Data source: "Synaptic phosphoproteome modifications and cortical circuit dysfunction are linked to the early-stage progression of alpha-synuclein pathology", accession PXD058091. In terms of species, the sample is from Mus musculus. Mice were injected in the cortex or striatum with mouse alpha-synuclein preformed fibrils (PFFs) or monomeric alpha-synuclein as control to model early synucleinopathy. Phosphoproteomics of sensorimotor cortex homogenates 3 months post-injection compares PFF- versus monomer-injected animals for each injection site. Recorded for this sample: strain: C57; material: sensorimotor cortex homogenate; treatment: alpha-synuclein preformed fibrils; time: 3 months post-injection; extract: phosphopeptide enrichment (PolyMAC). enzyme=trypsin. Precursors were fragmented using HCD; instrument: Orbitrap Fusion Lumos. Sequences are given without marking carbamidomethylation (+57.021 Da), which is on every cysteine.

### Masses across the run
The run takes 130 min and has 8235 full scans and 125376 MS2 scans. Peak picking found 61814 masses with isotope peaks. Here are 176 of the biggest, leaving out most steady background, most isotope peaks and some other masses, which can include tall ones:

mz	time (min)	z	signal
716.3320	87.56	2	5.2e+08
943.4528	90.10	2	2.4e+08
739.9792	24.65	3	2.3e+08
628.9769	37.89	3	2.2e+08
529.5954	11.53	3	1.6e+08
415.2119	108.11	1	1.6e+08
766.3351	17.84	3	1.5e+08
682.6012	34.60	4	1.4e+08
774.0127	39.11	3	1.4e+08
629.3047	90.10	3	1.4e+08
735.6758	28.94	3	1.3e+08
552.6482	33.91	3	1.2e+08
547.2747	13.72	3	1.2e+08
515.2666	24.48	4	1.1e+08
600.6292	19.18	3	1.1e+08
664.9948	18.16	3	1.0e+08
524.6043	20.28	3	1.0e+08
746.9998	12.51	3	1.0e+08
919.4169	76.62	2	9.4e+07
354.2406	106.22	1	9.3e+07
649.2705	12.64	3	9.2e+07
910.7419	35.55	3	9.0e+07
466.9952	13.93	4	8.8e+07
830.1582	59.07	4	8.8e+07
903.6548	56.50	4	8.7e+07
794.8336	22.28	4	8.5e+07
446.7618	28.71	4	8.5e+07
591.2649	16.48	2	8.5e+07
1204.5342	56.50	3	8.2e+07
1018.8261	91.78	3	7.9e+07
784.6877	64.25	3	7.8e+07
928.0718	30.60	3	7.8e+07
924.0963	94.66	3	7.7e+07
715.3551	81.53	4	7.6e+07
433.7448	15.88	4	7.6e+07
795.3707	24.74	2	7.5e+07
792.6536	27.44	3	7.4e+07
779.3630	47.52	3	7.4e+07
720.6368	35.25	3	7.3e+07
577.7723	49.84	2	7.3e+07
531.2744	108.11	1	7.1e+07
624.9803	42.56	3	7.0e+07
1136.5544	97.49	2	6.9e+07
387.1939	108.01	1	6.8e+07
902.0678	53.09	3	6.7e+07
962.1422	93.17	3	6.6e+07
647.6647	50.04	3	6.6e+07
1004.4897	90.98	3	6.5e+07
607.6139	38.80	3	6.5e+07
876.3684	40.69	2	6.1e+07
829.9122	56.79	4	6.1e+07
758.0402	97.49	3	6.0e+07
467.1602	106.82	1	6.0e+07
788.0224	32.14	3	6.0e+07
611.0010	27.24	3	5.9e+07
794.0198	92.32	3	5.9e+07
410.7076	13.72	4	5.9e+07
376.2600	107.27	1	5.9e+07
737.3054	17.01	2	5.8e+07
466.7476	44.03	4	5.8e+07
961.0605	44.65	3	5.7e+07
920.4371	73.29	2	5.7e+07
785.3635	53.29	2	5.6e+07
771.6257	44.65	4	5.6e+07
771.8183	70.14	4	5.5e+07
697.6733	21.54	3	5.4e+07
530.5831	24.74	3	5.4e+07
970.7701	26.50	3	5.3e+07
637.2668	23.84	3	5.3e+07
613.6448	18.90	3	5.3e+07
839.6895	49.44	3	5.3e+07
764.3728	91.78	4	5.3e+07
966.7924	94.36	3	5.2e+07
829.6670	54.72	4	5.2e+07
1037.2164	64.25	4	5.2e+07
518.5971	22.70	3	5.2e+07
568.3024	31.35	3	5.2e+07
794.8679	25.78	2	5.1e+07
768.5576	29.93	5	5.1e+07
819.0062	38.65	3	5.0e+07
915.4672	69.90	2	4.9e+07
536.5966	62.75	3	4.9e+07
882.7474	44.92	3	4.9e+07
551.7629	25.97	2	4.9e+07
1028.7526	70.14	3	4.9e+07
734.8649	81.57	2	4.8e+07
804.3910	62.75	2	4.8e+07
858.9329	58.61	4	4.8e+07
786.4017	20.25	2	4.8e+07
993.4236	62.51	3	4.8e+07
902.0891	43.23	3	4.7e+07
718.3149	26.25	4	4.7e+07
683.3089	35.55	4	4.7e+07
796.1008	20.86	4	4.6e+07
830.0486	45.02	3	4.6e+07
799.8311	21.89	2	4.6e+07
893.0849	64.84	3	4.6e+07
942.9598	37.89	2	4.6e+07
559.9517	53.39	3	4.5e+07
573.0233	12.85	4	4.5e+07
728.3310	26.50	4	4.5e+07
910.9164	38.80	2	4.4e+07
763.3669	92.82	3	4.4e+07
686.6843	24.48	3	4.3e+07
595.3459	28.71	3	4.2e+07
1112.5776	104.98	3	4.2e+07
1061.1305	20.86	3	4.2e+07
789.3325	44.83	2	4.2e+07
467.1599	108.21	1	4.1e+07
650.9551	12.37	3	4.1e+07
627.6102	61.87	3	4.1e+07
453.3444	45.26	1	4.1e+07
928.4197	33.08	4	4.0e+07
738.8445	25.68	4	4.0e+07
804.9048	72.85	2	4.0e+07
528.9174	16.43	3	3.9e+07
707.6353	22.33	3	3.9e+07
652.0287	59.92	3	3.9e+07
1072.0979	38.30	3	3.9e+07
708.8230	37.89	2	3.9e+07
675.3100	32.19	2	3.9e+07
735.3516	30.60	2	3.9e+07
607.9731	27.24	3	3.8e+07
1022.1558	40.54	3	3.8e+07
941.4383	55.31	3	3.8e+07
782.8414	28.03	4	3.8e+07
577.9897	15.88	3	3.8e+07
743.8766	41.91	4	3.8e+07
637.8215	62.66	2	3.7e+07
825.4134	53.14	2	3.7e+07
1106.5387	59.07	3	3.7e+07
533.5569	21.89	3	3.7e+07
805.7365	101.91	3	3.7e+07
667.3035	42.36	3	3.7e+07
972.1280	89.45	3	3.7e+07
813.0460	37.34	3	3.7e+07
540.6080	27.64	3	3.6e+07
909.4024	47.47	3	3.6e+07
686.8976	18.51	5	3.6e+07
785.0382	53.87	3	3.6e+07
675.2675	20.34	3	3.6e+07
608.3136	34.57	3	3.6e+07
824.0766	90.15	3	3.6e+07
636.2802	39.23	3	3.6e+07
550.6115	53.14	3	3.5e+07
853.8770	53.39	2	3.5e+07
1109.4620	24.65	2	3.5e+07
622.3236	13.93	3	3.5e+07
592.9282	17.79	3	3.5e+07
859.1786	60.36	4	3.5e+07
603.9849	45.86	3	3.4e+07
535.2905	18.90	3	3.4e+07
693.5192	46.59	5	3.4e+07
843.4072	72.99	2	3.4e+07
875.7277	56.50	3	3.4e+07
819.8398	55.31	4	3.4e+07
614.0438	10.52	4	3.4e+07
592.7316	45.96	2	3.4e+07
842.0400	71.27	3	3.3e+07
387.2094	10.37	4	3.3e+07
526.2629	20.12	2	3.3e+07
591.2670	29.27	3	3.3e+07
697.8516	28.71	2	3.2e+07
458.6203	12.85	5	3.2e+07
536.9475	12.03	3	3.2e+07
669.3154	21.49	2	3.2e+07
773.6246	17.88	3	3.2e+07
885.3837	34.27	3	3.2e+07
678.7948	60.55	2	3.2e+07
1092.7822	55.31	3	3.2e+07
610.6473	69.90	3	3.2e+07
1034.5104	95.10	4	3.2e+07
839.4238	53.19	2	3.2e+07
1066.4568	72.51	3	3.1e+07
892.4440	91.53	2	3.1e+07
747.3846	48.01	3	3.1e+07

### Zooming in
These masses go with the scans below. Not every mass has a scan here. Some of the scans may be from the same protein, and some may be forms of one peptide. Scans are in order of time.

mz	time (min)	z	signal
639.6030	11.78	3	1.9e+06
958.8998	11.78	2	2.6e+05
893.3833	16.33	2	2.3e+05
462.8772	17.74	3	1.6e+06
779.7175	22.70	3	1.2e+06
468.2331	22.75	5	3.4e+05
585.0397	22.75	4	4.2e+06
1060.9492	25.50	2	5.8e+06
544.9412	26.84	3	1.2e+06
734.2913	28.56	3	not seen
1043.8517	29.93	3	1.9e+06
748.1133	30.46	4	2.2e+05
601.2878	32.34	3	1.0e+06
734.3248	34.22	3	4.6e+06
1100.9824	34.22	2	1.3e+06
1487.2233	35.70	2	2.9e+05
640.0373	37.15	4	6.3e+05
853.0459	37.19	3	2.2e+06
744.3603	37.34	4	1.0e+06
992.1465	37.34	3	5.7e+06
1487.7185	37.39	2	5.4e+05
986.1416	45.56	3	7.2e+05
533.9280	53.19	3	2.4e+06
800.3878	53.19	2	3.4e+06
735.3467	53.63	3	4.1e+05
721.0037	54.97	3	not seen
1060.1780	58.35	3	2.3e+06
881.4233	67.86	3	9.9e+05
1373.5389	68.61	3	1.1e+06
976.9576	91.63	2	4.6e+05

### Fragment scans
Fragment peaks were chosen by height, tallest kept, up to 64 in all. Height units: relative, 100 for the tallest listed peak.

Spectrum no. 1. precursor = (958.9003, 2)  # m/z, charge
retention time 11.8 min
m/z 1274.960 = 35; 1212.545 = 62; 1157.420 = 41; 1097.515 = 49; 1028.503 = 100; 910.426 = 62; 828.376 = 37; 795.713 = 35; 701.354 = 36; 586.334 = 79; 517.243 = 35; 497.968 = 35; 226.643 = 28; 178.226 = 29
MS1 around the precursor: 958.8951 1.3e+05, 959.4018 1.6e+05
Peak labels:
586.334,y5+
701.354,y6+ +D
1028.503,y9+ +PTE
1097.515,y10-H3PO4+
1212.545,y11-H3PO4+
828.376,y15-H3PO4++
Best candidate: YKEDADS(ph)PTEDGEKPR (probable)
From: E3 ubiquitin-protein ligase MGRN1 (Mgrn1, Q9D074)

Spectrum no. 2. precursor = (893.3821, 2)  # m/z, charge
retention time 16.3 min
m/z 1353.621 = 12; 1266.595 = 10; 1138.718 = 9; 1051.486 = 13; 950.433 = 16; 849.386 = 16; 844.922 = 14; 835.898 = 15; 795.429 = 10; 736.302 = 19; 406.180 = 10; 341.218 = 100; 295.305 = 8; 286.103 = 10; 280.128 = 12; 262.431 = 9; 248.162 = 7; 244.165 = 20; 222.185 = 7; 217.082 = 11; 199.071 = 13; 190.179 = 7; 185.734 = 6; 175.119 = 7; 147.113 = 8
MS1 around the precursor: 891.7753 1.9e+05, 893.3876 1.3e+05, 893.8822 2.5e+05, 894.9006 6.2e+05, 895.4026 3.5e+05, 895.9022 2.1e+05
Peak labels:
147.113,y1+ +K
248.162,y2+ +T
736.302,y6+
849.386,y7+ +I
950.433,y8+ +T
1051.486,y9+ +T
1353.621,y12+ +STN
217.082,b2+ +ES
199.071,b2-H2O+
286.103,b3-H2O+
Best candidate: ESSESTNTTIEDEDTK (confident)
From: Calcium/calmodulin-dependent protein kinase type II subunit alpha (Camk2a, P11798)

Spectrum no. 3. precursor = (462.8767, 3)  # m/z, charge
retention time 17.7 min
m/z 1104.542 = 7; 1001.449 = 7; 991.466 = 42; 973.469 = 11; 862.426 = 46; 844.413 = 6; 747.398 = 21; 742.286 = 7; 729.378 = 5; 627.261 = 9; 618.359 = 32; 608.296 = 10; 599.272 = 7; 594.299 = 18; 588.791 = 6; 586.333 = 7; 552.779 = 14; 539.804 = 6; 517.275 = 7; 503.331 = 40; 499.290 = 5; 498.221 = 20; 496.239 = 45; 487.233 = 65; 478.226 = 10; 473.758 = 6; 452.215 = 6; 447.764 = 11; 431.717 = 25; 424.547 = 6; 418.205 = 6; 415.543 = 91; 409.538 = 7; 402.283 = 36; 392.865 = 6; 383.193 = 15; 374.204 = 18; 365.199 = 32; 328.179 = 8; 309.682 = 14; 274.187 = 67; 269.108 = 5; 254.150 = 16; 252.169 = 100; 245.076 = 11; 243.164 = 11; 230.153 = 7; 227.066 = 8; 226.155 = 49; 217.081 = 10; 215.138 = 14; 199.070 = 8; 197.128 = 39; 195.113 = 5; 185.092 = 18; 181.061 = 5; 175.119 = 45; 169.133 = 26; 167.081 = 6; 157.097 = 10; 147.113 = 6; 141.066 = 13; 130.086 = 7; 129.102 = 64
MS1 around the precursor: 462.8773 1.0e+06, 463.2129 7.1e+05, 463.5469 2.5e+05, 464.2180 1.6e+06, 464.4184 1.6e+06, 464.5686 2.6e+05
Peak labels:
175.119,y1+ +R
274.187,y2+ +V
402.283,y3+ +K
503.331,y4+ +T
252.169,y4++
618.359,y5+ +D
309.682,y5++
747.398,y6+ +E
374.204,y6++
862.426,y7+ +D
431.717,y7++
991.466,y8+ +E
496.239,y8++
552.779,y9++ +I
243.164,y4-H2O++
365.199,y6-H2O++
844.413,y7-H2O+
487.233,y8-H2O++
594.299,y10-H3PO4++
185.092,b2-H3PO4+
199.070,int(DT-H2O)
217.081,int(DT)
227.066,int(ED-H2O)
245.076,int(ED)
Best candidate: TT(ph)IEDEDTKVR (likely) / T(ph)TIEDEDTKVR (unlikely)
From: Calcium/calmodulin-dependent protein kinase type II subunit alpha (Camk2a, P11798)

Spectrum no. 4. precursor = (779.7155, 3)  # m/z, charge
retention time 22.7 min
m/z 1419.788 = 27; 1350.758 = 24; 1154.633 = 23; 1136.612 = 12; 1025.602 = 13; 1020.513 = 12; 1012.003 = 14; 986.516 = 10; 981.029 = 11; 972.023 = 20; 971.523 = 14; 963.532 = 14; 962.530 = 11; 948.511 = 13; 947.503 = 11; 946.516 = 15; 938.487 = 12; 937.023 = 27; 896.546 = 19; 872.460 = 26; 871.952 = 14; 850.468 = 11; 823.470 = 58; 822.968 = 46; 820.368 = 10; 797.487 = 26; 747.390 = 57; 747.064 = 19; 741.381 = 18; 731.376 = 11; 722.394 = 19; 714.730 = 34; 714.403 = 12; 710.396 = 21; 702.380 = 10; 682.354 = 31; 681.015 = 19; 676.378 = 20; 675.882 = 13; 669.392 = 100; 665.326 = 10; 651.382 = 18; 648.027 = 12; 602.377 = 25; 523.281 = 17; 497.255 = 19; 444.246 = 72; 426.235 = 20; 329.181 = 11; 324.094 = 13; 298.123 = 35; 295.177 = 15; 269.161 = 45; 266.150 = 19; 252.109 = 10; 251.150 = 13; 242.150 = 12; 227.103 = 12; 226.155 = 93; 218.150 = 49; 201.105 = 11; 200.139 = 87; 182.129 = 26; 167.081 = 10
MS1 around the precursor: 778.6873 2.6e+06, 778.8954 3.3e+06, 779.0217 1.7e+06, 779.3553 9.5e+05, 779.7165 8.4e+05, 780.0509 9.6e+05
Peak labels:
218.150,y2+ +AK
444.246,y4+ +PE
669.392,y6+ +PK
797.487,y7+ +K
896.546,y8+ +V
1025.602,y9+ +E
1154.633,y10+ +E
1350.758,y12+ +PV
675.882,y12++
871.952,y15++ +PKS(ph)
200.139,b2+ +AK
298.123,b5++ +S(ph)PM
820.368,b7+ +PK
329.181,y3-H2O+
426.235,y4-H2O+
651.382,y6-H2O+
1136.612,y10-H2O+
1419.788,y13-H3PO4+
710.396,y13-H3PO4++
822.968,y15-H3PO4++
937.023,y17-H3PO4++
1020.513,y18-H3PO4++
182.129,b2-H2O+
269.161,b3-H3PO4+
497.255,b5-H3PO4+
722.394,b7-H3PO4+
747.064,precursor-H3PO4+++
226.155,int(PK)
227.103,int(PE)
676.378,y12++ isotope
823.470,y15-H3PO4++ isotope
872.460,y15++ isotope
Best candidate: AKS(ph)PMPKS(ph)PVEEVKPKPEAK (confident)
From: Neurofilament medium polypeptide (Nefm, P08553)

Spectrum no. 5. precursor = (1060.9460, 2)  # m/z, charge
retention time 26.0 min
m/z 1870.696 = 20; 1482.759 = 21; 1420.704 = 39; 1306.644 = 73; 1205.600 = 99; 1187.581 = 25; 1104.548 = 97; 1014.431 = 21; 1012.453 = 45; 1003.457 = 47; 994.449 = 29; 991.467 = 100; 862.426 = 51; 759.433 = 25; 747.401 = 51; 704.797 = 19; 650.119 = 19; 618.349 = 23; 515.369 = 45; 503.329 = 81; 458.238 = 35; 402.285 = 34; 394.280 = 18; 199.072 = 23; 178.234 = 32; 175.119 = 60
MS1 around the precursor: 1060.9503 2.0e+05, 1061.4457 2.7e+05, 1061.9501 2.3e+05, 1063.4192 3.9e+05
Peak labels:
175.119,y1+ +R
402.285,y3+ +KV
503.329,y4+ +T
618.349,y5+ +D
747.401,y6+ +E
862.426,y7+ +D
991.467,y8+ +E
1104.548,y9+ +I
1205.600,y10+ +T
1306.644,y11+ +T
1420.704,y12+ +N
1187.581,y10-H2O+
199.072,b2-H3PO4+
Best candidate: ES(ph)SESTNTTIEDEDTKVR (possible) / ESS(ph)ESTNTTIEDEDTKVR (unlikely) / ESSES(ph)TNTTIEDEDTKVR (unlikely)
From: Calcium/calmodulin-dependent protein kinase type II subunit alpha (Camk2a, P11798)

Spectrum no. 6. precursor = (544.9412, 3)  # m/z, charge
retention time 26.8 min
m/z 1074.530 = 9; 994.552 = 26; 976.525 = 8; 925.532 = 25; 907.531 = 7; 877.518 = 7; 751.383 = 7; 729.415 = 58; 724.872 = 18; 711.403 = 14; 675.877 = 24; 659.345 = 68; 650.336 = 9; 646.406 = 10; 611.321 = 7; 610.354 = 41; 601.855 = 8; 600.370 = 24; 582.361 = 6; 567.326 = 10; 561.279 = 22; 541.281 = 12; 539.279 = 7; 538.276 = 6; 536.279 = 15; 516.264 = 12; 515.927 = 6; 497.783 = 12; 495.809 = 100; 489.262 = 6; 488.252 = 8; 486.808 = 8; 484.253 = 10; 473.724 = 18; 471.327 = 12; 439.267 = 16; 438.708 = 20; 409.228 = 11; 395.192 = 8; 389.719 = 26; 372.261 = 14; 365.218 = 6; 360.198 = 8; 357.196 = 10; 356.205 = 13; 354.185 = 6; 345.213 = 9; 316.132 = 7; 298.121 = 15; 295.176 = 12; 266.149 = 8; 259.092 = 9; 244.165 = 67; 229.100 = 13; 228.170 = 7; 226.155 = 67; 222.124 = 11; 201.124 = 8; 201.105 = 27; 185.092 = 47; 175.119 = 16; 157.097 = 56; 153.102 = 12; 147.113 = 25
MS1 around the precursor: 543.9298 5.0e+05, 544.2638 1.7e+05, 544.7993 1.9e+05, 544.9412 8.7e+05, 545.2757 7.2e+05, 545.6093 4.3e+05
Peak labels:
147.113,y1+ +K
244.165,y2+ +P
372.261,y3+ +K
471.327,y4+ +V
600.370,y5+ +E
729.415,y6+ +E
925.532,y8+ +PV
659.345,y11++ +PKS(ph)
724.872,y12++ +M
515.927,y13+++ +P
185.092,b2+ +SP
316.132,b3+ +M
541.281,b5+ +PK
226.155,y2-H2O+
582.361,y5-H2O+
711.403,y6-H2O+
356.205,y6-H2O++
907.531,y8-H2O+
994.552,y9-H3PO4+
1074.530,y9-H2O+
497.783,y9-H3PO4++
610.354,y11-H3PO4++
650.336,y11-H2O++
675.877,y12-H3PO4++
298.121,b3-H2O+
354.185,b7-H3PO4++
157.097,a2+
201.105,int(PM-CO)
228.170,int(VK)
229.100,int(PM)
259.092,int(EE)
357.196,int(MPK)
Best candidate: SPMPKS(ph)PVEEVKPK (confident)
From: Neurofilament medium polypeptide (Nefm, P08553)

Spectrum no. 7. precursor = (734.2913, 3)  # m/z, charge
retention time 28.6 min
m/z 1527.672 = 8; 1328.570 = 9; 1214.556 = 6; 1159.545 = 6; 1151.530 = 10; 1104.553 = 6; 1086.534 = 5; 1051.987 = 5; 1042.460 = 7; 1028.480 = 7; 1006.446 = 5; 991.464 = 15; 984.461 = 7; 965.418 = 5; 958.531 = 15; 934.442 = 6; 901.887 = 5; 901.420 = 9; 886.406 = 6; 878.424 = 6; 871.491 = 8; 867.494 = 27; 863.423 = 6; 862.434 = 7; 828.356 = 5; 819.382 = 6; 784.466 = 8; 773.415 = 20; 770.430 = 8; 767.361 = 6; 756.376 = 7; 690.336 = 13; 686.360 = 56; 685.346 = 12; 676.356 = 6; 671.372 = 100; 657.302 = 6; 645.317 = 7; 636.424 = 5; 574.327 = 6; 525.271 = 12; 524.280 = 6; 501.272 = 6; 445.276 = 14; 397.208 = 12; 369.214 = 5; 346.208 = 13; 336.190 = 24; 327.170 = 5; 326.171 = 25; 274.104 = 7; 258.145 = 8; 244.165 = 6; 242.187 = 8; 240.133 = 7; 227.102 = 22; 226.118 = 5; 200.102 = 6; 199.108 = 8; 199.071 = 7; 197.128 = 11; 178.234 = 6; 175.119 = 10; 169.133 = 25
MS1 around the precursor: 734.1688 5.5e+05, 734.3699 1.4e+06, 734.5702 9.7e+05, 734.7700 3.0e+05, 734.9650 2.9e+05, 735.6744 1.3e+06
Peak labels:
175.119,y1+ +R
862.434,y7+
991.464,y8+ +E
1104.553,y9+ +I
1086.534,y9-H2O+
645.317,y11-NH3++
199.071,b2-H3PO4+
Best candidate: ES(ph)S(ph)ESTNTTIEDEDTKVR (unlikely) / ES(ph)SES(ph)TNTTIEDEDTKVR (unlikely) / ESS(ph)ES(ph)TNTTIEDEDTKVR (unlikely) / ESSES(ph)T(ph)NTTIEDEDTKVR (unlikely)
From: Calcium/calmodulin-dependent protein kinase type II subunit alpha (Camk2a, P11798), if the peptide is right

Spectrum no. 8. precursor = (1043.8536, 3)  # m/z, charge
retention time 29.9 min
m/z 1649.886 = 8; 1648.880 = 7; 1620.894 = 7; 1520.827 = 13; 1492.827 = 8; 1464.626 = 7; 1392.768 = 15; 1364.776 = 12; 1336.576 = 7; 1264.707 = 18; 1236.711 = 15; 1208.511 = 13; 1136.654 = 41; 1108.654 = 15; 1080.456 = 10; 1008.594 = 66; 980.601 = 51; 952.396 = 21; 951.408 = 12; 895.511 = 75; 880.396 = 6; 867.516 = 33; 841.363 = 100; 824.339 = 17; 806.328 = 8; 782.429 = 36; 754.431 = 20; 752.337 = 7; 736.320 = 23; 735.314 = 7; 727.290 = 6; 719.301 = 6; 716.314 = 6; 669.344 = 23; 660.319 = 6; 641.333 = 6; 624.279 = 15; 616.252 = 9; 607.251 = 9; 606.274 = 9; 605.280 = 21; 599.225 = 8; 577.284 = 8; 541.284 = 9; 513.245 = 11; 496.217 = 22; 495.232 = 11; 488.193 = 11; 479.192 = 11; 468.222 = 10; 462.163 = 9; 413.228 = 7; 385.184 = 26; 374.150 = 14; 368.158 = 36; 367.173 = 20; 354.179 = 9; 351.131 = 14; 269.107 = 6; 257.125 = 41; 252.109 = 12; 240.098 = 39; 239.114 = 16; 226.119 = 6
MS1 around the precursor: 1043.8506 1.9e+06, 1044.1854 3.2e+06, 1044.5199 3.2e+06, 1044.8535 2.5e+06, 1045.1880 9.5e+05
Peak labels:
374.150,y3+ +HMS
488.193,y4+ +N
616.252,y5+ +Q
841.363,y7+ +PQ
413.228,b3+ +RQQ
541.284,b4+ +Q
669.344,b5+ +Q
782.429,b6+ +L
895.511,b7+ +L
1008.594,b8+ +I
1136.654,b9+ +Q
1264.707,b10+ +Q
1392.768,b11+ +Q
1520.827,b12+ +Q
1648.880,b13+ +Q
599.225,y5-NH3+
727.290,y6-NH3+
824.339,y7-NH3+
951.408,y8-H2O+
952.396,y8-NH3+
1080.456,y9-NH3+
1208.511,y10-NH3+
1336.576,y11-NH3+
1464.626,y12-NH3+
754.431,a6+
867.516,a7+
980.601,a8+
1108.654,a9+
1236.711,a10+
1364.776,a11+
1492.827,a12+
1620.894,a13+
226.119,int(QP)
252.109,int(NH)
257.125,int(QQ)
269.107,int(HM)
354.179,int(QQP)
385.184,int(QQQ)
468.222,int(PQQN)
513.245,int(QQQQ)
605.280,int(PQQNH)
736.320,int(PQQNHM)
1649.886,b13+ isotope
Best candidate: RQQQQLLIQQQQQQQQQQPQQNHMS (confident)
From: Protein lin-7 homolog A (Lin7a, Q8JZS0)

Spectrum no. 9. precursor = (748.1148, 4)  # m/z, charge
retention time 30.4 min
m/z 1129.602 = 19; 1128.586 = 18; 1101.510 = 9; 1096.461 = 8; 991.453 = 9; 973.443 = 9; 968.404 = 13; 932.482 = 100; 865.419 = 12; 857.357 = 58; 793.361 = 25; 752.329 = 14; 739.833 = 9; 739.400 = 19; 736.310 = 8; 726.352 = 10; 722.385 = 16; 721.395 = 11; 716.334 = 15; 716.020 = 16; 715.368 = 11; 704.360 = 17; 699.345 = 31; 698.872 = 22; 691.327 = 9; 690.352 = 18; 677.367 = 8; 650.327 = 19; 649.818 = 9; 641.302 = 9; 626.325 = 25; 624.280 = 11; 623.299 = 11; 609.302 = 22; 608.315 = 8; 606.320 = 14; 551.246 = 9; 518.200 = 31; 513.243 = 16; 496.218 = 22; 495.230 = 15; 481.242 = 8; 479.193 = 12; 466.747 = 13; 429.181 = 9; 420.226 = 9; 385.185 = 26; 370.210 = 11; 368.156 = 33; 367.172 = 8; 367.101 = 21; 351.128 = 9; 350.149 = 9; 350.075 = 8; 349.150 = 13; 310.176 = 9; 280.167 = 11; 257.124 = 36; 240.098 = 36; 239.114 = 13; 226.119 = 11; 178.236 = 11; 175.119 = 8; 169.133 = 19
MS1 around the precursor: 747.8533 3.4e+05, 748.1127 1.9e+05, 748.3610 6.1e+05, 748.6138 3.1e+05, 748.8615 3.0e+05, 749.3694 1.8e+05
Peak labels:
857.357,y7+
429.181,y7++
257.124,b2+ +QQ
385.185,b3+ +Q
513.243,b4+ +Q
626.325,b5+ +L
739.400,b6+ +L
793.361,y7-CH4SO+
1096.461,y9-NH3+
239.114,b2-H2O+
240.098,b2-NH3+
367.172,b3-H2O+
368.156,b3-NH3+
495.230,b4-H2O+
496.218,b4-NH3+
608.315,b5-H2O+
609.302,b5-NH3+
721.395,b6-H2O+
722.385,b6-NH3+
370.210,int(QQL)
Best candidate: QQQQLLIQQQQQQQQQQPQQNHM(ox)S (probable)
From: Protein lin-7 homolog A (Lin7a, Q8JZS0)

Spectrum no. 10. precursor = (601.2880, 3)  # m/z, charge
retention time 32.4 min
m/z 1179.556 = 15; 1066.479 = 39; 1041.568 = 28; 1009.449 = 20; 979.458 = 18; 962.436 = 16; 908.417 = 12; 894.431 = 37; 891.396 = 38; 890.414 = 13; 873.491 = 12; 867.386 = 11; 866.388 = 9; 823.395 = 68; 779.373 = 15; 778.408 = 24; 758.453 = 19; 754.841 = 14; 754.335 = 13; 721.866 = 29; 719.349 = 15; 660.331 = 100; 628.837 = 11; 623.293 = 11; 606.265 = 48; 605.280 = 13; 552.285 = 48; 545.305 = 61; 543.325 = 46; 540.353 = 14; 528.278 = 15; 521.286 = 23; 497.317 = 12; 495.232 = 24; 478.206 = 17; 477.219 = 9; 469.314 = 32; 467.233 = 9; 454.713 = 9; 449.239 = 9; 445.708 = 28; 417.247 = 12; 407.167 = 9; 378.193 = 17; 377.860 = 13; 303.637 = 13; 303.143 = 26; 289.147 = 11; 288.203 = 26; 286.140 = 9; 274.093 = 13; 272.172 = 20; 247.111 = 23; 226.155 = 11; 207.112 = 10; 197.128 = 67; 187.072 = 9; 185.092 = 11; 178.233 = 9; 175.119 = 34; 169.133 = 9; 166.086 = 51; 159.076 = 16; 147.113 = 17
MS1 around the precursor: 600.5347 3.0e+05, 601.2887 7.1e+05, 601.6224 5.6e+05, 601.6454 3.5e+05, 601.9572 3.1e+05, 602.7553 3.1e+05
Peak labels:
175.119,y1+ +R
288.203,y2+ +I
417.247,y3+ +E
545.305,y4+ +Q
660.331,y5+ +D
823.395,y6+ +Y
894.431,y7+ +A
1009.449,y8+ +D
1066.479,y9+ +G
1179.556,y10+ +L
495.232,b5+
623.293,b6+ +Q
908.417,b9+ +LGD
454.713,b9++
979.458,b10+ +A
528.278,y4-NH3+
407.167,b4-NH3+
477.219,b5-H2O+
478.206,b5-NH3+
605.280,b6-H2O+
606.265,b6-NH3+
303.143,b6-H2O++
303.637,b6-NH3++
719.349,b7-NH3+
890.414,b9-H2O+
891.396,b9-NH3+
445.708,b9-H2O++
962.436,b10-NH3+
467.233,a5+
159.076,int(AS)
187.072,int(DA)
286.140,int(LGD)
Best candidate: QASHAQLGDAYDQEIR (confident)
From: Neurofilament medium polypeptide (Nefm, P08553)

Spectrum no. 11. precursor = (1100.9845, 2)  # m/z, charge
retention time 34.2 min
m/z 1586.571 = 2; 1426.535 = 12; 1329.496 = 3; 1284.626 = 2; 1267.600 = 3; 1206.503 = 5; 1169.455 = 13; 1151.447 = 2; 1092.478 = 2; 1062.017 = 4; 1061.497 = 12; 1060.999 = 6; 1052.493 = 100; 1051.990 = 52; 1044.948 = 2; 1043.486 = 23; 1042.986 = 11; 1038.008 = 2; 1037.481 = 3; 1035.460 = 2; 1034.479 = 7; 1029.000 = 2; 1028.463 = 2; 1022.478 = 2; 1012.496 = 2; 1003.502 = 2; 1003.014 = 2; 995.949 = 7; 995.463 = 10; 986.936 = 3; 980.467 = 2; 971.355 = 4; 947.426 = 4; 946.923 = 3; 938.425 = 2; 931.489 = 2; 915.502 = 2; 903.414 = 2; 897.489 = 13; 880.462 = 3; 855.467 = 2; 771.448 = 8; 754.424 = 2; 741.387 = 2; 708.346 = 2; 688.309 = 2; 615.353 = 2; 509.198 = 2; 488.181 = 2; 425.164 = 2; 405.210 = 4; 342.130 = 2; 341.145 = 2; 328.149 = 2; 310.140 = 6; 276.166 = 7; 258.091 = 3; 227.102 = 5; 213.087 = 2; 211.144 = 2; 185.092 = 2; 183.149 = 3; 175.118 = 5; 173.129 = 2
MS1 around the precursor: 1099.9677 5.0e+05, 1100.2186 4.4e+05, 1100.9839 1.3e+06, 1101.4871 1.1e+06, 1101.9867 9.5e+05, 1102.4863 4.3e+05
Peak labels:
175.118,y1+ +R
276.166,y2+ +T
405.210,y3+ +E
771.448,y6+ +PLR
995.463,y8+ +GS(ph)
211.144,b2+ +LP
688.309,b7+
1206.503,b12+
754.424,y6-NH3+
897.489,y8-H3PO4+
1284.626,y12-H3PO4+
708.346,y13-H3PO4++
903.414,y17-H3PO4++
946.923,y18-H3PO4++
183.149,a2+
1051.990,precursor-H3PO4++
1092.478,precursor-NH3++
947.426,y18-H3PO4++ isotope
1052.493,precursor-H3PO4++ isotope
Best candidate: LPSSSSEMGSQDGS(ph)PLRETR (probable)
From: Glutathione hydrolase 7 (Ggt7, Q99JP7)

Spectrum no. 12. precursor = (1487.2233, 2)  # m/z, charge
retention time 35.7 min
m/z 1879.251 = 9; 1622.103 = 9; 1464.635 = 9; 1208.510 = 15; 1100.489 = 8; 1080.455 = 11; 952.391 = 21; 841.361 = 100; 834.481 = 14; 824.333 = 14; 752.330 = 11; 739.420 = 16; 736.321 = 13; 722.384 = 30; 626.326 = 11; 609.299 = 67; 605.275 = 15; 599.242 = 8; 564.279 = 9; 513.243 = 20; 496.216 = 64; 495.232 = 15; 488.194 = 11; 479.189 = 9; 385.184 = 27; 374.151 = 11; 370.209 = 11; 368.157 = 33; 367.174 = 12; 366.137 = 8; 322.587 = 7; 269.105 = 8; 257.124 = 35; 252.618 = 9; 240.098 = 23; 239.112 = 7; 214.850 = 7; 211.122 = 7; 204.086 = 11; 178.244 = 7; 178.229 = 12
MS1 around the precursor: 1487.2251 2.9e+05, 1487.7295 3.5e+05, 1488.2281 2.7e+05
Relative to scan 9, this peptide measures about 16.00 Da lighter. Shared peaks include scan 9's b2+, b3+, b4+ and b5+. Moved by the same mass: scan 9's y7+ to 841.361.
Peak labels:
374.151,y3+ +HMS
488.194,y4+ +N
841.361,y7+ +PQQ
257.124,b2+ +QQ
385.184,b3+ +Q
513.243,b4+ +Q
626.326,b5+ +L
739.420,b6+ +L
824.333,y7-NH3+
952.391,y8-NH3+
1080.455,y9-NH3+
1208.510,y10-NH3+
1464.635,y12-NH3+
239.112,b2-H2O+
240.098,b2-NH3+
367.174,b3-H2O+
368.157,b3-NH3+
495.232,b4-H2O+
496.216,b4-NH3+
609.299,b5-NH3+
722.384,b6-NH3+
834.481,b7-H2O+
269.105,int(HM)
370.209,int(QQL)
736.321,int(PQQNHM)
Best candidate: QQQQLLIQQQQQQQQQQPQQNHMS (probable)
From: Protein lin-7 homolog A (Lin7a, Q8JZS0)

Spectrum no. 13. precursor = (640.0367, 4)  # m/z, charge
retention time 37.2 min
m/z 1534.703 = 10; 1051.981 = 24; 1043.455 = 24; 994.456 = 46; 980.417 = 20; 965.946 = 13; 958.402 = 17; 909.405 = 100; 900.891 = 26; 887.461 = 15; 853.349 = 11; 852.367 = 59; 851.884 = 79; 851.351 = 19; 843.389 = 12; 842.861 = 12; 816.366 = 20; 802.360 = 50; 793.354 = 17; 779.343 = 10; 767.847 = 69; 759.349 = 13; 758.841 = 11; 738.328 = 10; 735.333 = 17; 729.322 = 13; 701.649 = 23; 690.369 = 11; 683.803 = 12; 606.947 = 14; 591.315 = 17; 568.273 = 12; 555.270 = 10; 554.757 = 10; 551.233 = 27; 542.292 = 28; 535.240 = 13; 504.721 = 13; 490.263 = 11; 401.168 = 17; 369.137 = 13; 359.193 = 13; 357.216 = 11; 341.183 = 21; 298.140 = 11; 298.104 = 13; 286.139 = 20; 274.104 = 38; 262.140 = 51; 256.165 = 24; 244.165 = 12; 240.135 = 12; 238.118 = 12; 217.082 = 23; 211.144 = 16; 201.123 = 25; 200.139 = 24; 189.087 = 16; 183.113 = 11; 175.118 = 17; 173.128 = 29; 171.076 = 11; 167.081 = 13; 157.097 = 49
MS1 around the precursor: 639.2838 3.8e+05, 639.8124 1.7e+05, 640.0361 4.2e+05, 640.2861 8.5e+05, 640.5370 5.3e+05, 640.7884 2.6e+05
Peak labels:
262.140,y2+ +DK
189.087,y3++ +D
551.233,y5+ +SS
980.417,y9+
554.757,y10++ +K
683.803,y12++ +EE
1534.703,y14+ +PA
767.847,y14++
851.351,y15++ +S(ph)
900.891,y16++ +V
958.402,y17++ +D
1043.455,y19++ +GL
157.097,b2+ +GV
256.165,b3+ +V
357.216,b4+ +T
758.841,y14-H2O++
759.349,y14-NH3++
802.360,y15-H3PO4++
851.884,y16-H3PO4++
909.405,y17-H3PO4++
965.946,y18-H3PO4++
994.456,y19-H3PO4++
1051.981,y20-H3PO4++
173.128,int(VT-CO)
183.113,int(VT-H2O)
201.123,int(VT)
217.082,int(TN(deam))
274.104,int(TN(deam)G)
286.139,int(N(deam)GL)
298.140,int(PAE)
401.168,int(N(deam)GLD)
Best candidate: GVVTN(deam)GLDVS(ph)PAEEKKGEDSSDDK (probable) / GVVTNGLDVS(ph)PAEEKKGEDSSDDK via the M+1 peak (unlikely)
From: Neurofilament medium polypeptide (Nefm, P08553)

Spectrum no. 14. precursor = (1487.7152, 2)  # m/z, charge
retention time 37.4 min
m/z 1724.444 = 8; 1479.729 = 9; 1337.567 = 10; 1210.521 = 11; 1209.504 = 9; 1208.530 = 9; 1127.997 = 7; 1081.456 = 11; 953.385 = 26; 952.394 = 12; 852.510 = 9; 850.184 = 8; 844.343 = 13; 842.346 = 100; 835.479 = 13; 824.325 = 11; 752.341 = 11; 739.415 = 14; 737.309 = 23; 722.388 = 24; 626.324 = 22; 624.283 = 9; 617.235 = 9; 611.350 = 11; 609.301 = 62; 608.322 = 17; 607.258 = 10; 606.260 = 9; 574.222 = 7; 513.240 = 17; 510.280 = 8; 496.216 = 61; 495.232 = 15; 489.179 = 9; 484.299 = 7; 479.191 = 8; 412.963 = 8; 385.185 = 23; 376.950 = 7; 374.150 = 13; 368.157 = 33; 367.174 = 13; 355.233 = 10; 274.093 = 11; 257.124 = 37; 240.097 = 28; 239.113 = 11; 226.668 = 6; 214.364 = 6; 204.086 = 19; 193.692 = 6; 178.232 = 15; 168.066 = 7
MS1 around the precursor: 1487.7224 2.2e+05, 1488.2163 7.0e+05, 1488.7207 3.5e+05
Against scan 12, the neutral mass is about 0.98 Da heavier. Shared peaks include scan 12's b2+, b3+, b4+, b5+, b6+ and y3+. Shifted by that mass: scan 12's y4+ to 489.179, y7+ to 842.346.
Peak labels:
374.150,y3+ +HMS
489.179,y4+ +N(deam)
617.235,y5+ +Q
842.346,y7+ +PQ
257.124,b2+ +QQ
385.185,b3+ +Q
513.240,b4+ +Q
626.324,b5+ +L
739.415,b6+ +L
852.510,b7+ +I
824.325,y7-H2O+
952.394,y8-H2O+
953.385,y8-NH3+
1081.456,y9-NH3+
1208.530,y10-H2O+
1209.504,y10-NH3+
1337.567,y11-NH3+
239.113,b2-H2O+
240.097,b2-NH3+
367.174,b3-H2O+
368.157,b3-NH3+
495.232,b4-H2O+
496.216,b4-NH3+
608.322,b5-H2O+
609.301,b5-NH3+
722.388,b6-NH3+
835.479,b7-NH3+
355.233,int(QLL)
606.260,int(PQQN(deam)H)
737.309,int(PQQN(deam)HM)
Best candidate: QQQQLLIQQQQQQQQQQPQQN(deam)HMS (probable)
From: Protein lin-7 homolog A (Lin7a, Q8JZS0)

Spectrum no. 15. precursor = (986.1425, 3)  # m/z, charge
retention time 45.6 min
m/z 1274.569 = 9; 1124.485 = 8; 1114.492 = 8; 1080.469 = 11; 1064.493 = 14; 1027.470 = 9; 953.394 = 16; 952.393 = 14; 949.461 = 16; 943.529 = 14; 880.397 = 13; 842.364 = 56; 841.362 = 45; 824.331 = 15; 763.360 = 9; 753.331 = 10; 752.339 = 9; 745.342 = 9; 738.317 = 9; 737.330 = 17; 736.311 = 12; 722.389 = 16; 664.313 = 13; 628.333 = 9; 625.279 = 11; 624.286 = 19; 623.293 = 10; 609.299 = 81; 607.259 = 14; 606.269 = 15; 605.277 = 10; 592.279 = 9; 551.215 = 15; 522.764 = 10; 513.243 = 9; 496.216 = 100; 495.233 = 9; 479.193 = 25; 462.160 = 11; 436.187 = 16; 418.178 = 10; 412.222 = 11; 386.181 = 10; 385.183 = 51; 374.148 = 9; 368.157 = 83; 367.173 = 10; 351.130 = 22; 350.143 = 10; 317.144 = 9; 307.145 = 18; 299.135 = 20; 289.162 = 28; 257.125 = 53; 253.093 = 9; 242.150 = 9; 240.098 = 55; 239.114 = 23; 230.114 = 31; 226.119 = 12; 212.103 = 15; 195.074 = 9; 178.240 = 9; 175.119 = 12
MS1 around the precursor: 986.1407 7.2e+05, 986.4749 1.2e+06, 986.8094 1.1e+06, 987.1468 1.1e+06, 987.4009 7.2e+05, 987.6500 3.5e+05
Compared with scan 12, the neutral mass is about 17.03 Da lighter. The peaks in common include that scan's y3+ and y7+. Moved by the same mass: that scan's b2+ to 240.098, b3+ to 368.157, b4+ to 496.216, b5+ to 609.299, b6+ to 722.389.
Peak labels:
374.148,y3+ +HMS
841.362,y7+
240.098,b2+ +(pyro)-QQ
368.157,b3+ +Q
496.216,b4+ +Q
609.299,b5+ +L
722.389,b6+ +L
824.331,y7-NH3+
952.393,y8-NH3+
350.143,b3-H2O+
351.130,b3-NH3+
479.193,b4-NH3+
212.103,a2+
226.119,int(QP)
242.150,int(QL)
257.125,int(QQ)
385.183,int(QQQ)
513.243,int(QQQQ)
605.277,int(PQQNH)
953.394,y8-NH3+ isotope
Best candidate: (pyro)-QQQQLLIQQQQQQQQQQPQQNHMS (probable)
From: Protein lin-7 homolog A (Lin7a, Q8JZS0)

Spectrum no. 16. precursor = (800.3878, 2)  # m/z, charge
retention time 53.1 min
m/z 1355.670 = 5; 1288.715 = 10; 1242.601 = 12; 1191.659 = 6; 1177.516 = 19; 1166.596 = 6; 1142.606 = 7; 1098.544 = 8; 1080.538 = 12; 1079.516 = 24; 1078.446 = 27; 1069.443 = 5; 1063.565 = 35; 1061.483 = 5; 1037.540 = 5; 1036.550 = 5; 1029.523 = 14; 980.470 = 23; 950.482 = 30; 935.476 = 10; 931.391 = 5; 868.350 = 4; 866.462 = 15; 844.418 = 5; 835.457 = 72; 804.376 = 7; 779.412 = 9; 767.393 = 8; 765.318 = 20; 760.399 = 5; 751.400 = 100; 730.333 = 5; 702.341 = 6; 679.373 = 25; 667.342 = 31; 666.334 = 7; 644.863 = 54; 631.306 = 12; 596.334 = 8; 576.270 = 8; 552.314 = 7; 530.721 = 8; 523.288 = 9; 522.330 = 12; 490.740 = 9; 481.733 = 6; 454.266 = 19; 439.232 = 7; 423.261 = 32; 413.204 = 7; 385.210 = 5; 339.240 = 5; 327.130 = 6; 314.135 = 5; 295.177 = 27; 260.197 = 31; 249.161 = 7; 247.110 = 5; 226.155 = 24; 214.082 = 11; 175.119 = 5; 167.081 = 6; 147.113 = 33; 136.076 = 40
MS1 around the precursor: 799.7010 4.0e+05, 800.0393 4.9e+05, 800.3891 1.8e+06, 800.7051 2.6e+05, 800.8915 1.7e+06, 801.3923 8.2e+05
Peak labels:
147.113,y1+ +K
260.197,y2+ +L
423.261,y3+ +Y
522.330,y4+ +V
835.457,y7+ +PSE
950.482,y8+ +D
1063.565,y9+ +L
1191.659,y10+ +K
596.334,y10++
1288.715,y11+ +P
644.863,y11++
765.318,b7+
1078.446,b10+ +PSE
1177.516,b11+ +V
523.288,y9-H2O++
679.373,y12-H3PO4++
214.082,b3-H3PO4+
439.232,b5-H3PO4+
552.314,b6-H3PO4+
667.342,b7-H3PO4+
931.391,b9-H2O+
980.470,b10-H3PO4+
490.740,b10-H3PO4++
530.721,b10-H2O++
1242.601,b12-H3PO4+
1355.670,b13-H3PO4+
751.400,precursor-H3PO4++
226.155,int(PK)
314.135,int(PSE)
339.240,int(PKL)
413.204,int(LDPS)
454.266,int(PKLD)
576.270,int(PSEVY)
136.076,imm Y
Best candidate: SGS(ph)PKLDPSEVYLK (confident)
From: Membrane-associated guanylate kinase, WW and PDZ domain-containing protein 3 (Magi3, Q9EQJ9)

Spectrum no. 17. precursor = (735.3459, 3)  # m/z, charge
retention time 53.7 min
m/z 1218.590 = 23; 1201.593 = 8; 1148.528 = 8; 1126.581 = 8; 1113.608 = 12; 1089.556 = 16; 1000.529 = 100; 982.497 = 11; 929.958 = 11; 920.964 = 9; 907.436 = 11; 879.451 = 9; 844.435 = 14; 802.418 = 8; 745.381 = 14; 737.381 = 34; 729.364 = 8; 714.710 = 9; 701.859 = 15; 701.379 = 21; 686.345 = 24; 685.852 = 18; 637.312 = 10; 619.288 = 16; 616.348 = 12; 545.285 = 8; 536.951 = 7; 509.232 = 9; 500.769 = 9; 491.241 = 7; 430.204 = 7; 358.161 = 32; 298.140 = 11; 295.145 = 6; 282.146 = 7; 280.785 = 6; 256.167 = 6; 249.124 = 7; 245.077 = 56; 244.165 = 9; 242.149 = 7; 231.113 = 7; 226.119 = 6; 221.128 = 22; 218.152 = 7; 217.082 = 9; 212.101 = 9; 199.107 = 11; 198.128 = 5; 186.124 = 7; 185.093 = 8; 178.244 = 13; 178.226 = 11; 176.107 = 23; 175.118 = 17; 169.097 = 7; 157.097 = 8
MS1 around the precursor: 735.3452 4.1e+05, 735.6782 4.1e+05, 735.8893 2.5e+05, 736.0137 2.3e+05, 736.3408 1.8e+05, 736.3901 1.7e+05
Peak labels:
218.152,y2+ +AK
616.348,y6+
745.381,y7+ +E
1089.556,y10+ +TDK
545.285,y10++
1218.590,y11+ +E
701.859,y13++ +AI
737.381,y14++ +A
844.435,y16++ +DV
249.124,b2+ +FT
1201.593,y11-NH3+
231.113,b2-H2O+
221.128,a2+
242.149,int(VAA)
256.167,int(AAI)
Best candidate: FTTS(ph)DVAAIETDKEGVQNAK (possible) / FTT(ph)SDVAAIETDKEGVQNAK (unlikely) / FT(ph)TSDVAAIETDKEGVQNAK (unlikely)
From: Hexokinase-1 (Hk1, P17710)

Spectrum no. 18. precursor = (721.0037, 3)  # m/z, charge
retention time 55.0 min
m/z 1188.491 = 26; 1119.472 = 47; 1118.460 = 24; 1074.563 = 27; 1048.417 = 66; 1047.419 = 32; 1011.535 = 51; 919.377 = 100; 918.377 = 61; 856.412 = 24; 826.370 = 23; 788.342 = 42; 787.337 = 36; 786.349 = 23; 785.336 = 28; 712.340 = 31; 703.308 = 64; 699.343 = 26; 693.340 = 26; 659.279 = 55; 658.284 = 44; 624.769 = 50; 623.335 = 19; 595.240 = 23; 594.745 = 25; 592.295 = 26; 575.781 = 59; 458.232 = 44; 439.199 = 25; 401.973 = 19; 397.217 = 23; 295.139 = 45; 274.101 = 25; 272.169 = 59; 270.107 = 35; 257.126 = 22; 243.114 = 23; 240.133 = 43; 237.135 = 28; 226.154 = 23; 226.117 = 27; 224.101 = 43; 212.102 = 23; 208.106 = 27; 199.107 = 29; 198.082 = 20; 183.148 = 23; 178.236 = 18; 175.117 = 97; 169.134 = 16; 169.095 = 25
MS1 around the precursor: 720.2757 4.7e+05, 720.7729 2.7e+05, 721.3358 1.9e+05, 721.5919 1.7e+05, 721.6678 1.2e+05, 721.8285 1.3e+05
Peak labels:
175.117,y1+ +R
272.169,y2+ +P
458.232,y4+ +GE
624.769,y11++
788.342,y14++ +VLD
274.101,b3+ +SEG
575.781,y11-H3PO4++
786.349,b15-NH3++
Best candidate: SEGALQVLDPGSRT(ph)PDGEPR (possible) / SEGALQVLDPGS(ph)RTPDGEPR (unlikely)
From: KN motif and ankyrin repeat domain-containing protein 3 (Kank3, Q9Z1P7)

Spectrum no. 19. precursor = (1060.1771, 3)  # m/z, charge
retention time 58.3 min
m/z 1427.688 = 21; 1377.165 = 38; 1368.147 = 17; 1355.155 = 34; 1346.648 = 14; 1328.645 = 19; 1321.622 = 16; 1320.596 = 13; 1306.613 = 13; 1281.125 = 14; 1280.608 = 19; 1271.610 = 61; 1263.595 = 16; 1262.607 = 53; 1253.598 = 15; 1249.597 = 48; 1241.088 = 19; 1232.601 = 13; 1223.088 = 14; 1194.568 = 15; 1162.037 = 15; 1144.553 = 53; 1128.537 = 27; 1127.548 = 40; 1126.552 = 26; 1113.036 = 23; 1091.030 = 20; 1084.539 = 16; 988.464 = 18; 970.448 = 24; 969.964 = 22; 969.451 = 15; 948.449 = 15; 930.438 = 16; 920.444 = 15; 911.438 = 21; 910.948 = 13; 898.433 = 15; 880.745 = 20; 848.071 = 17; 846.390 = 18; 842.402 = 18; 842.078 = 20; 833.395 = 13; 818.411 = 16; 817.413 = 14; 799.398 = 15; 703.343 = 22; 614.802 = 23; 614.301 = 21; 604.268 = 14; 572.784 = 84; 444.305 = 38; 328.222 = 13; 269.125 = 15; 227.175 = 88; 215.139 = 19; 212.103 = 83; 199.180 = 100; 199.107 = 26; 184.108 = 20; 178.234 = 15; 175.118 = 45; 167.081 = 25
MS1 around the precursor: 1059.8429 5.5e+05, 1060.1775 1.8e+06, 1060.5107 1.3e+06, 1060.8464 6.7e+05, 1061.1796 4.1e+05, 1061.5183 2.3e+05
Peak labels:
175.118,y1+ +R
444.305,y3+ +LR
817.413,y6+ +EED
1144.553,y9+ +PTE
572.784,y9++
846.390,y14++
227.175,b2+ +LL
328.222,b3+ +T
799.398,y6-H2O+
1126.552,y9-H2O+
1127.548,y9-NH3+
614.301,y10-H3PO4++
1328.645,y11-H3PO4+
199.180,a2+
269.125,int(NPG)
604.268,int(PGYGTQ)
614.802,y10-H3PO4++ isotope
818.411,y6+ isotope
Best candidate: LLTPNPGYGTQVGTSPAPTT(ph)PTEEEDLRR via the M+1 peak (probable)
From: Mucolipin-1 (Mcoln1, Q99J21)

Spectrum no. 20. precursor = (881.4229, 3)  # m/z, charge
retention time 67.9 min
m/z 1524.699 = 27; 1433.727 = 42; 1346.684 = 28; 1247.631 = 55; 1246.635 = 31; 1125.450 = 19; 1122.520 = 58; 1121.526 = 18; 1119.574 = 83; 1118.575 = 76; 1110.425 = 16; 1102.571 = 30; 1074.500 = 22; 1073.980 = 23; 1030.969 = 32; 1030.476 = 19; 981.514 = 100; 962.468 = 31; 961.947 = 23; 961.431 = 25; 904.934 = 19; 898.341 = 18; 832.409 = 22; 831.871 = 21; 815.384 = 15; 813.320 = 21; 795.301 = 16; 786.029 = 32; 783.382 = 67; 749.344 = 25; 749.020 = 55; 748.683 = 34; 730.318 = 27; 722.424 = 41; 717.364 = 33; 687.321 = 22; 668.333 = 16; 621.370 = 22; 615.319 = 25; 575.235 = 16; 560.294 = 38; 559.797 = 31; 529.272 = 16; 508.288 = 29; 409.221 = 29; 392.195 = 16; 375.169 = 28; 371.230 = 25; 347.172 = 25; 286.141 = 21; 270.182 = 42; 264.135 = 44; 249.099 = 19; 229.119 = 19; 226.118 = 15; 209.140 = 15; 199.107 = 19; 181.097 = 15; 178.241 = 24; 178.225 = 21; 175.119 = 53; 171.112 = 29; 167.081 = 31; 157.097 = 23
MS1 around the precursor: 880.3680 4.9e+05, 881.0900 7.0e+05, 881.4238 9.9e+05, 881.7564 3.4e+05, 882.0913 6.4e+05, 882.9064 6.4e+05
Peak labels:
175.119,y1+ +R
409.221,y3+ +SF
508.288,y4+ +V
621.370,y5+ +I
722.424,y6+ +T
981.514,y8+ +VC
1118.575,y9+ +H
559.797,y9++
1247.631,y10+ +Q(deam)
1346.684,y11+ +V
1433.727,y12+ +S
717.364,y12++
961.947,y16++
1030.476,y17++ +H
1073.980,y18++ +S
1122.520,y19++ +P
171.112,b2+ +LG
270.182,b3+ +V
392.195,y3-NH3+
615.319,y10-H2O++
157.097,int(GV)
229.119,int(VE)
286.141,int(GVE)
375.169,int(CTI)
560.294,y9++ isotope
1030.969,y17++ isotope
1119.574,y9+ isotope
Best candidate: LGVEPSHDDCVSVQ(deam)HVCTIVSFR (probable)
From: Hexokinase-1 (Hk1, P17710)

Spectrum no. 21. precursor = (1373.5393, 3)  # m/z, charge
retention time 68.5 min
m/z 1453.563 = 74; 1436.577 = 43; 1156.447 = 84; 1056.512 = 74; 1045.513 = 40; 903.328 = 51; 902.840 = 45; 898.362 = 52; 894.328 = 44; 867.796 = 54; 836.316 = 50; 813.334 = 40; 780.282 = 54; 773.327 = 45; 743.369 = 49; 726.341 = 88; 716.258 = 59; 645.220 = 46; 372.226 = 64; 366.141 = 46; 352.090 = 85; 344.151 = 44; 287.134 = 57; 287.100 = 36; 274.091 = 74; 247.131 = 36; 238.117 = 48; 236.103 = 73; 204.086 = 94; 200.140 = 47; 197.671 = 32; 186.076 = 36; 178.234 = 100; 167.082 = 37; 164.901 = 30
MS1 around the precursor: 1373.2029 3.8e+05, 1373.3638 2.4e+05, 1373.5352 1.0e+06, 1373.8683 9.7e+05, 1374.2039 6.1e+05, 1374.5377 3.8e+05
Peak labels: none
Best candidate: no reliable match

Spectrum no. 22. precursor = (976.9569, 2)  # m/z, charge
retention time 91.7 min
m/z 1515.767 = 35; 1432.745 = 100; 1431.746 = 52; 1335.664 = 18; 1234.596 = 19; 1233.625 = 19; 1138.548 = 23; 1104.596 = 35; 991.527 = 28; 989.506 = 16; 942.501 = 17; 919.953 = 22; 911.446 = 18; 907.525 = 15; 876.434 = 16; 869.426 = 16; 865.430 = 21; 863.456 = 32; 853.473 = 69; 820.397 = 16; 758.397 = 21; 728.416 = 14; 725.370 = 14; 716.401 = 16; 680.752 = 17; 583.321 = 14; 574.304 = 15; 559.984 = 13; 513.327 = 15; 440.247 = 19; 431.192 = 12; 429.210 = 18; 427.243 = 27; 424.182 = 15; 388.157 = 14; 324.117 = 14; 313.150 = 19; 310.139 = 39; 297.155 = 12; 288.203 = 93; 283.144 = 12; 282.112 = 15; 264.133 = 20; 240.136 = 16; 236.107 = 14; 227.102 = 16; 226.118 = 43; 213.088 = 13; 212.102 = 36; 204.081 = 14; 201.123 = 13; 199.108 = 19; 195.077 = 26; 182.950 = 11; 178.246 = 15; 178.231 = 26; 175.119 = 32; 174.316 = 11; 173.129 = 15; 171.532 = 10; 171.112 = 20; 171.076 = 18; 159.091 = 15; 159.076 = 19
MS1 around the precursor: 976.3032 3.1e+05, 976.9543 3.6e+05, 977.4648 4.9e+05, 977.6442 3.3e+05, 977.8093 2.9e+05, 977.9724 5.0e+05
Peak labels:
175.119,y1+ +R
288.203,y2+ +L
716.401,y6+
863.456,y7+ +F
991.527,y8+ +Q
1104.596,y9+ +L
1233.625,y10+ +E
1431.746,y12+ +PT
212.102,b2+ +NP
195.077,b2-NH3+
324.117,b3-NH3+
424.182,b4-H3PO4+
313.150,a3+
Best candidate: NPET(ph)PTELQFIEADLR (confident)
From: Nesprin-1 (Syne1, Q6ZWR6)

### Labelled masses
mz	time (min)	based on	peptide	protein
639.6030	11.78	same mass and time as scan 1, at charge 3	YKEDADS(ph)PTEDGEKPR	Mgrn1
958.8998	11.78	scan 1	YKEDADS(ph)PTEDGEKPR	Mgrn1
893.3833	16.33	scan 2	ESSESTNTTIEDEDTK	Camk2a
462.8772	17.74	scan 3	TT(ph)IEDEDTKVR (site uncertain)	Camk2a
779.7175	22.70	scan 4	AKS(ph)PMPKS(ph)PVEEVKPKPEAK	Nefm
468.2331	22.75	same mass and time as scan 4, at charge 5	AKS(ph)PMPKS(ph)PVEEVKPKPEAK	Nefm
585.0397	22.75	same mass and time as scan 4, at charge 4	AKS(ph)PMPKS(ph)PVEEVKPKPEAK	Nefm
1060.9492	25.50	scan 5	ES(ph)SESTNTTIEDEDTKVR (site uncertain)	Camk2a
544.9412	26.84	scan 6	SPMPKS(ph)PVEEVKPK	Nefm
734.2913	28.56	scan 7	ES(ph)S(ph)ESTNTTIEDEDTKVR (only a guess)	Camk2a, if the peptide is right
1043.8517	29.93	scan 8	RQQQQLLIQQQQQQQQQQPQQNHMS	Lin7a
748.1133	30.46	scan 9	QQQQLLIQQQQQQQQQQPQQNHM(ox)S	Lin7a
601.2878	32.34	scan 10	QASHAQLGDAYDQEIR	Nefm
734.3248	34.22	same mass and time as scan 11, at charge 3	LPSSSSEMGSQDGS(ph)PLRETR	Ggt7
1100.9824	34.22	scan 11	LPSSSSEMGSQDGS(ph)PLRETR	Ggt7
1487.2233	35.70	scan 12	QQQQLLIQQQQQQQQQQPQQNHMS	Lin7a
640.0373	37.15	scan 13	GVVTN(deam)GLDVS(ph)PAEEKKGEDSSDDK	Nefm
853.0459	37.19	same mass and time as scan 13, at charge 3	GVVTN(deam)GLDVS(ph)PAEEKKGEDSSDDK	Nefm
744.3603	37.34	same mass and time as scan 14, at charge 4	QQQQLLIQQQQQQQQQQPQQN(deam)HMS	Lin7a
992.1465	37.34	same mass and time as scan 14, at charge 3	QQQQLLIQQQQQQQQQQPQQN(deam)HMS	Lin7a
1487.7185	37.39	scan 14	QQQQLLIQQQQQQQQQQPQQN(deam)HMS	Lin7a
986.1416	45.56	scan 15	(pyro)-QQQQLLIQQQQQQQQQQPQQNHMS	Lin7a
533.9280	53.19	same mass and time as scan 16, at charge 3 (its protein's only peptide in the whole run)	SGS(ph)PKLDPSEVYLK	Magi3 (rests on one peptide)
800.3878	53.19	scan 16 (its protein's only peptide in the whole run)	SGS(ph)PKLDPSEVYLK	Magi3 (rests on one peptide)
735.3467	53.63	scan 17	FTTS(ph)DVAAIETDKEGVQNAK (site uncertain)	Hk1
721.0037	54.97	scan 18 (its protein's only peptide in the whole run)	SEGALQVLDPGSRT(ph)PDGEPR (site uncertain)	Kank3 (rests on one peptide)
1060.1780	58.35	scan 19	LLTPNPGYGTQVGTSPAPTT(ph)PTEEEDLRR via the M+1 peak	Mcoln1
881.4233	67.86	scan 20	LGVEPSHDDCVSVQ(deam)HVCTIVSFR	Hk1
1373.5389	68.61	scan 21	unknown	-
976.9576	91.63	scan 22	NPET(ph)PTELQFIEADLR	Syne1

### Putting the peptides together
- Scans 2, 3 and 5: 3 peptides of Calcium/calmodulin-dependent protein kinase type II subunit alpha (Camk2a, P11798). These scans cover residues 329-346 of its 478 residues. Scan 7 may belong here too.
- Scans 4, 6, 10 and 13: 4 peptides of Neurofilament medium polypeptide (Nefm, P08553). These scans cover residues 138-153, 603-622 and 760-783 of its 848 residues.
- Scans 8, 9, 12, 14 and 15: 2 peptides of Protein lin-7 homolog A (Lin7a, Q8JZS0). These scans cover residues 209-233 of its 233 residues.
- Scans 17 and 20: 2 peptides of Hexokinase-1 (Hk1, P17710). These scans cover residues 390-409 and 415-437 of its 974 residues.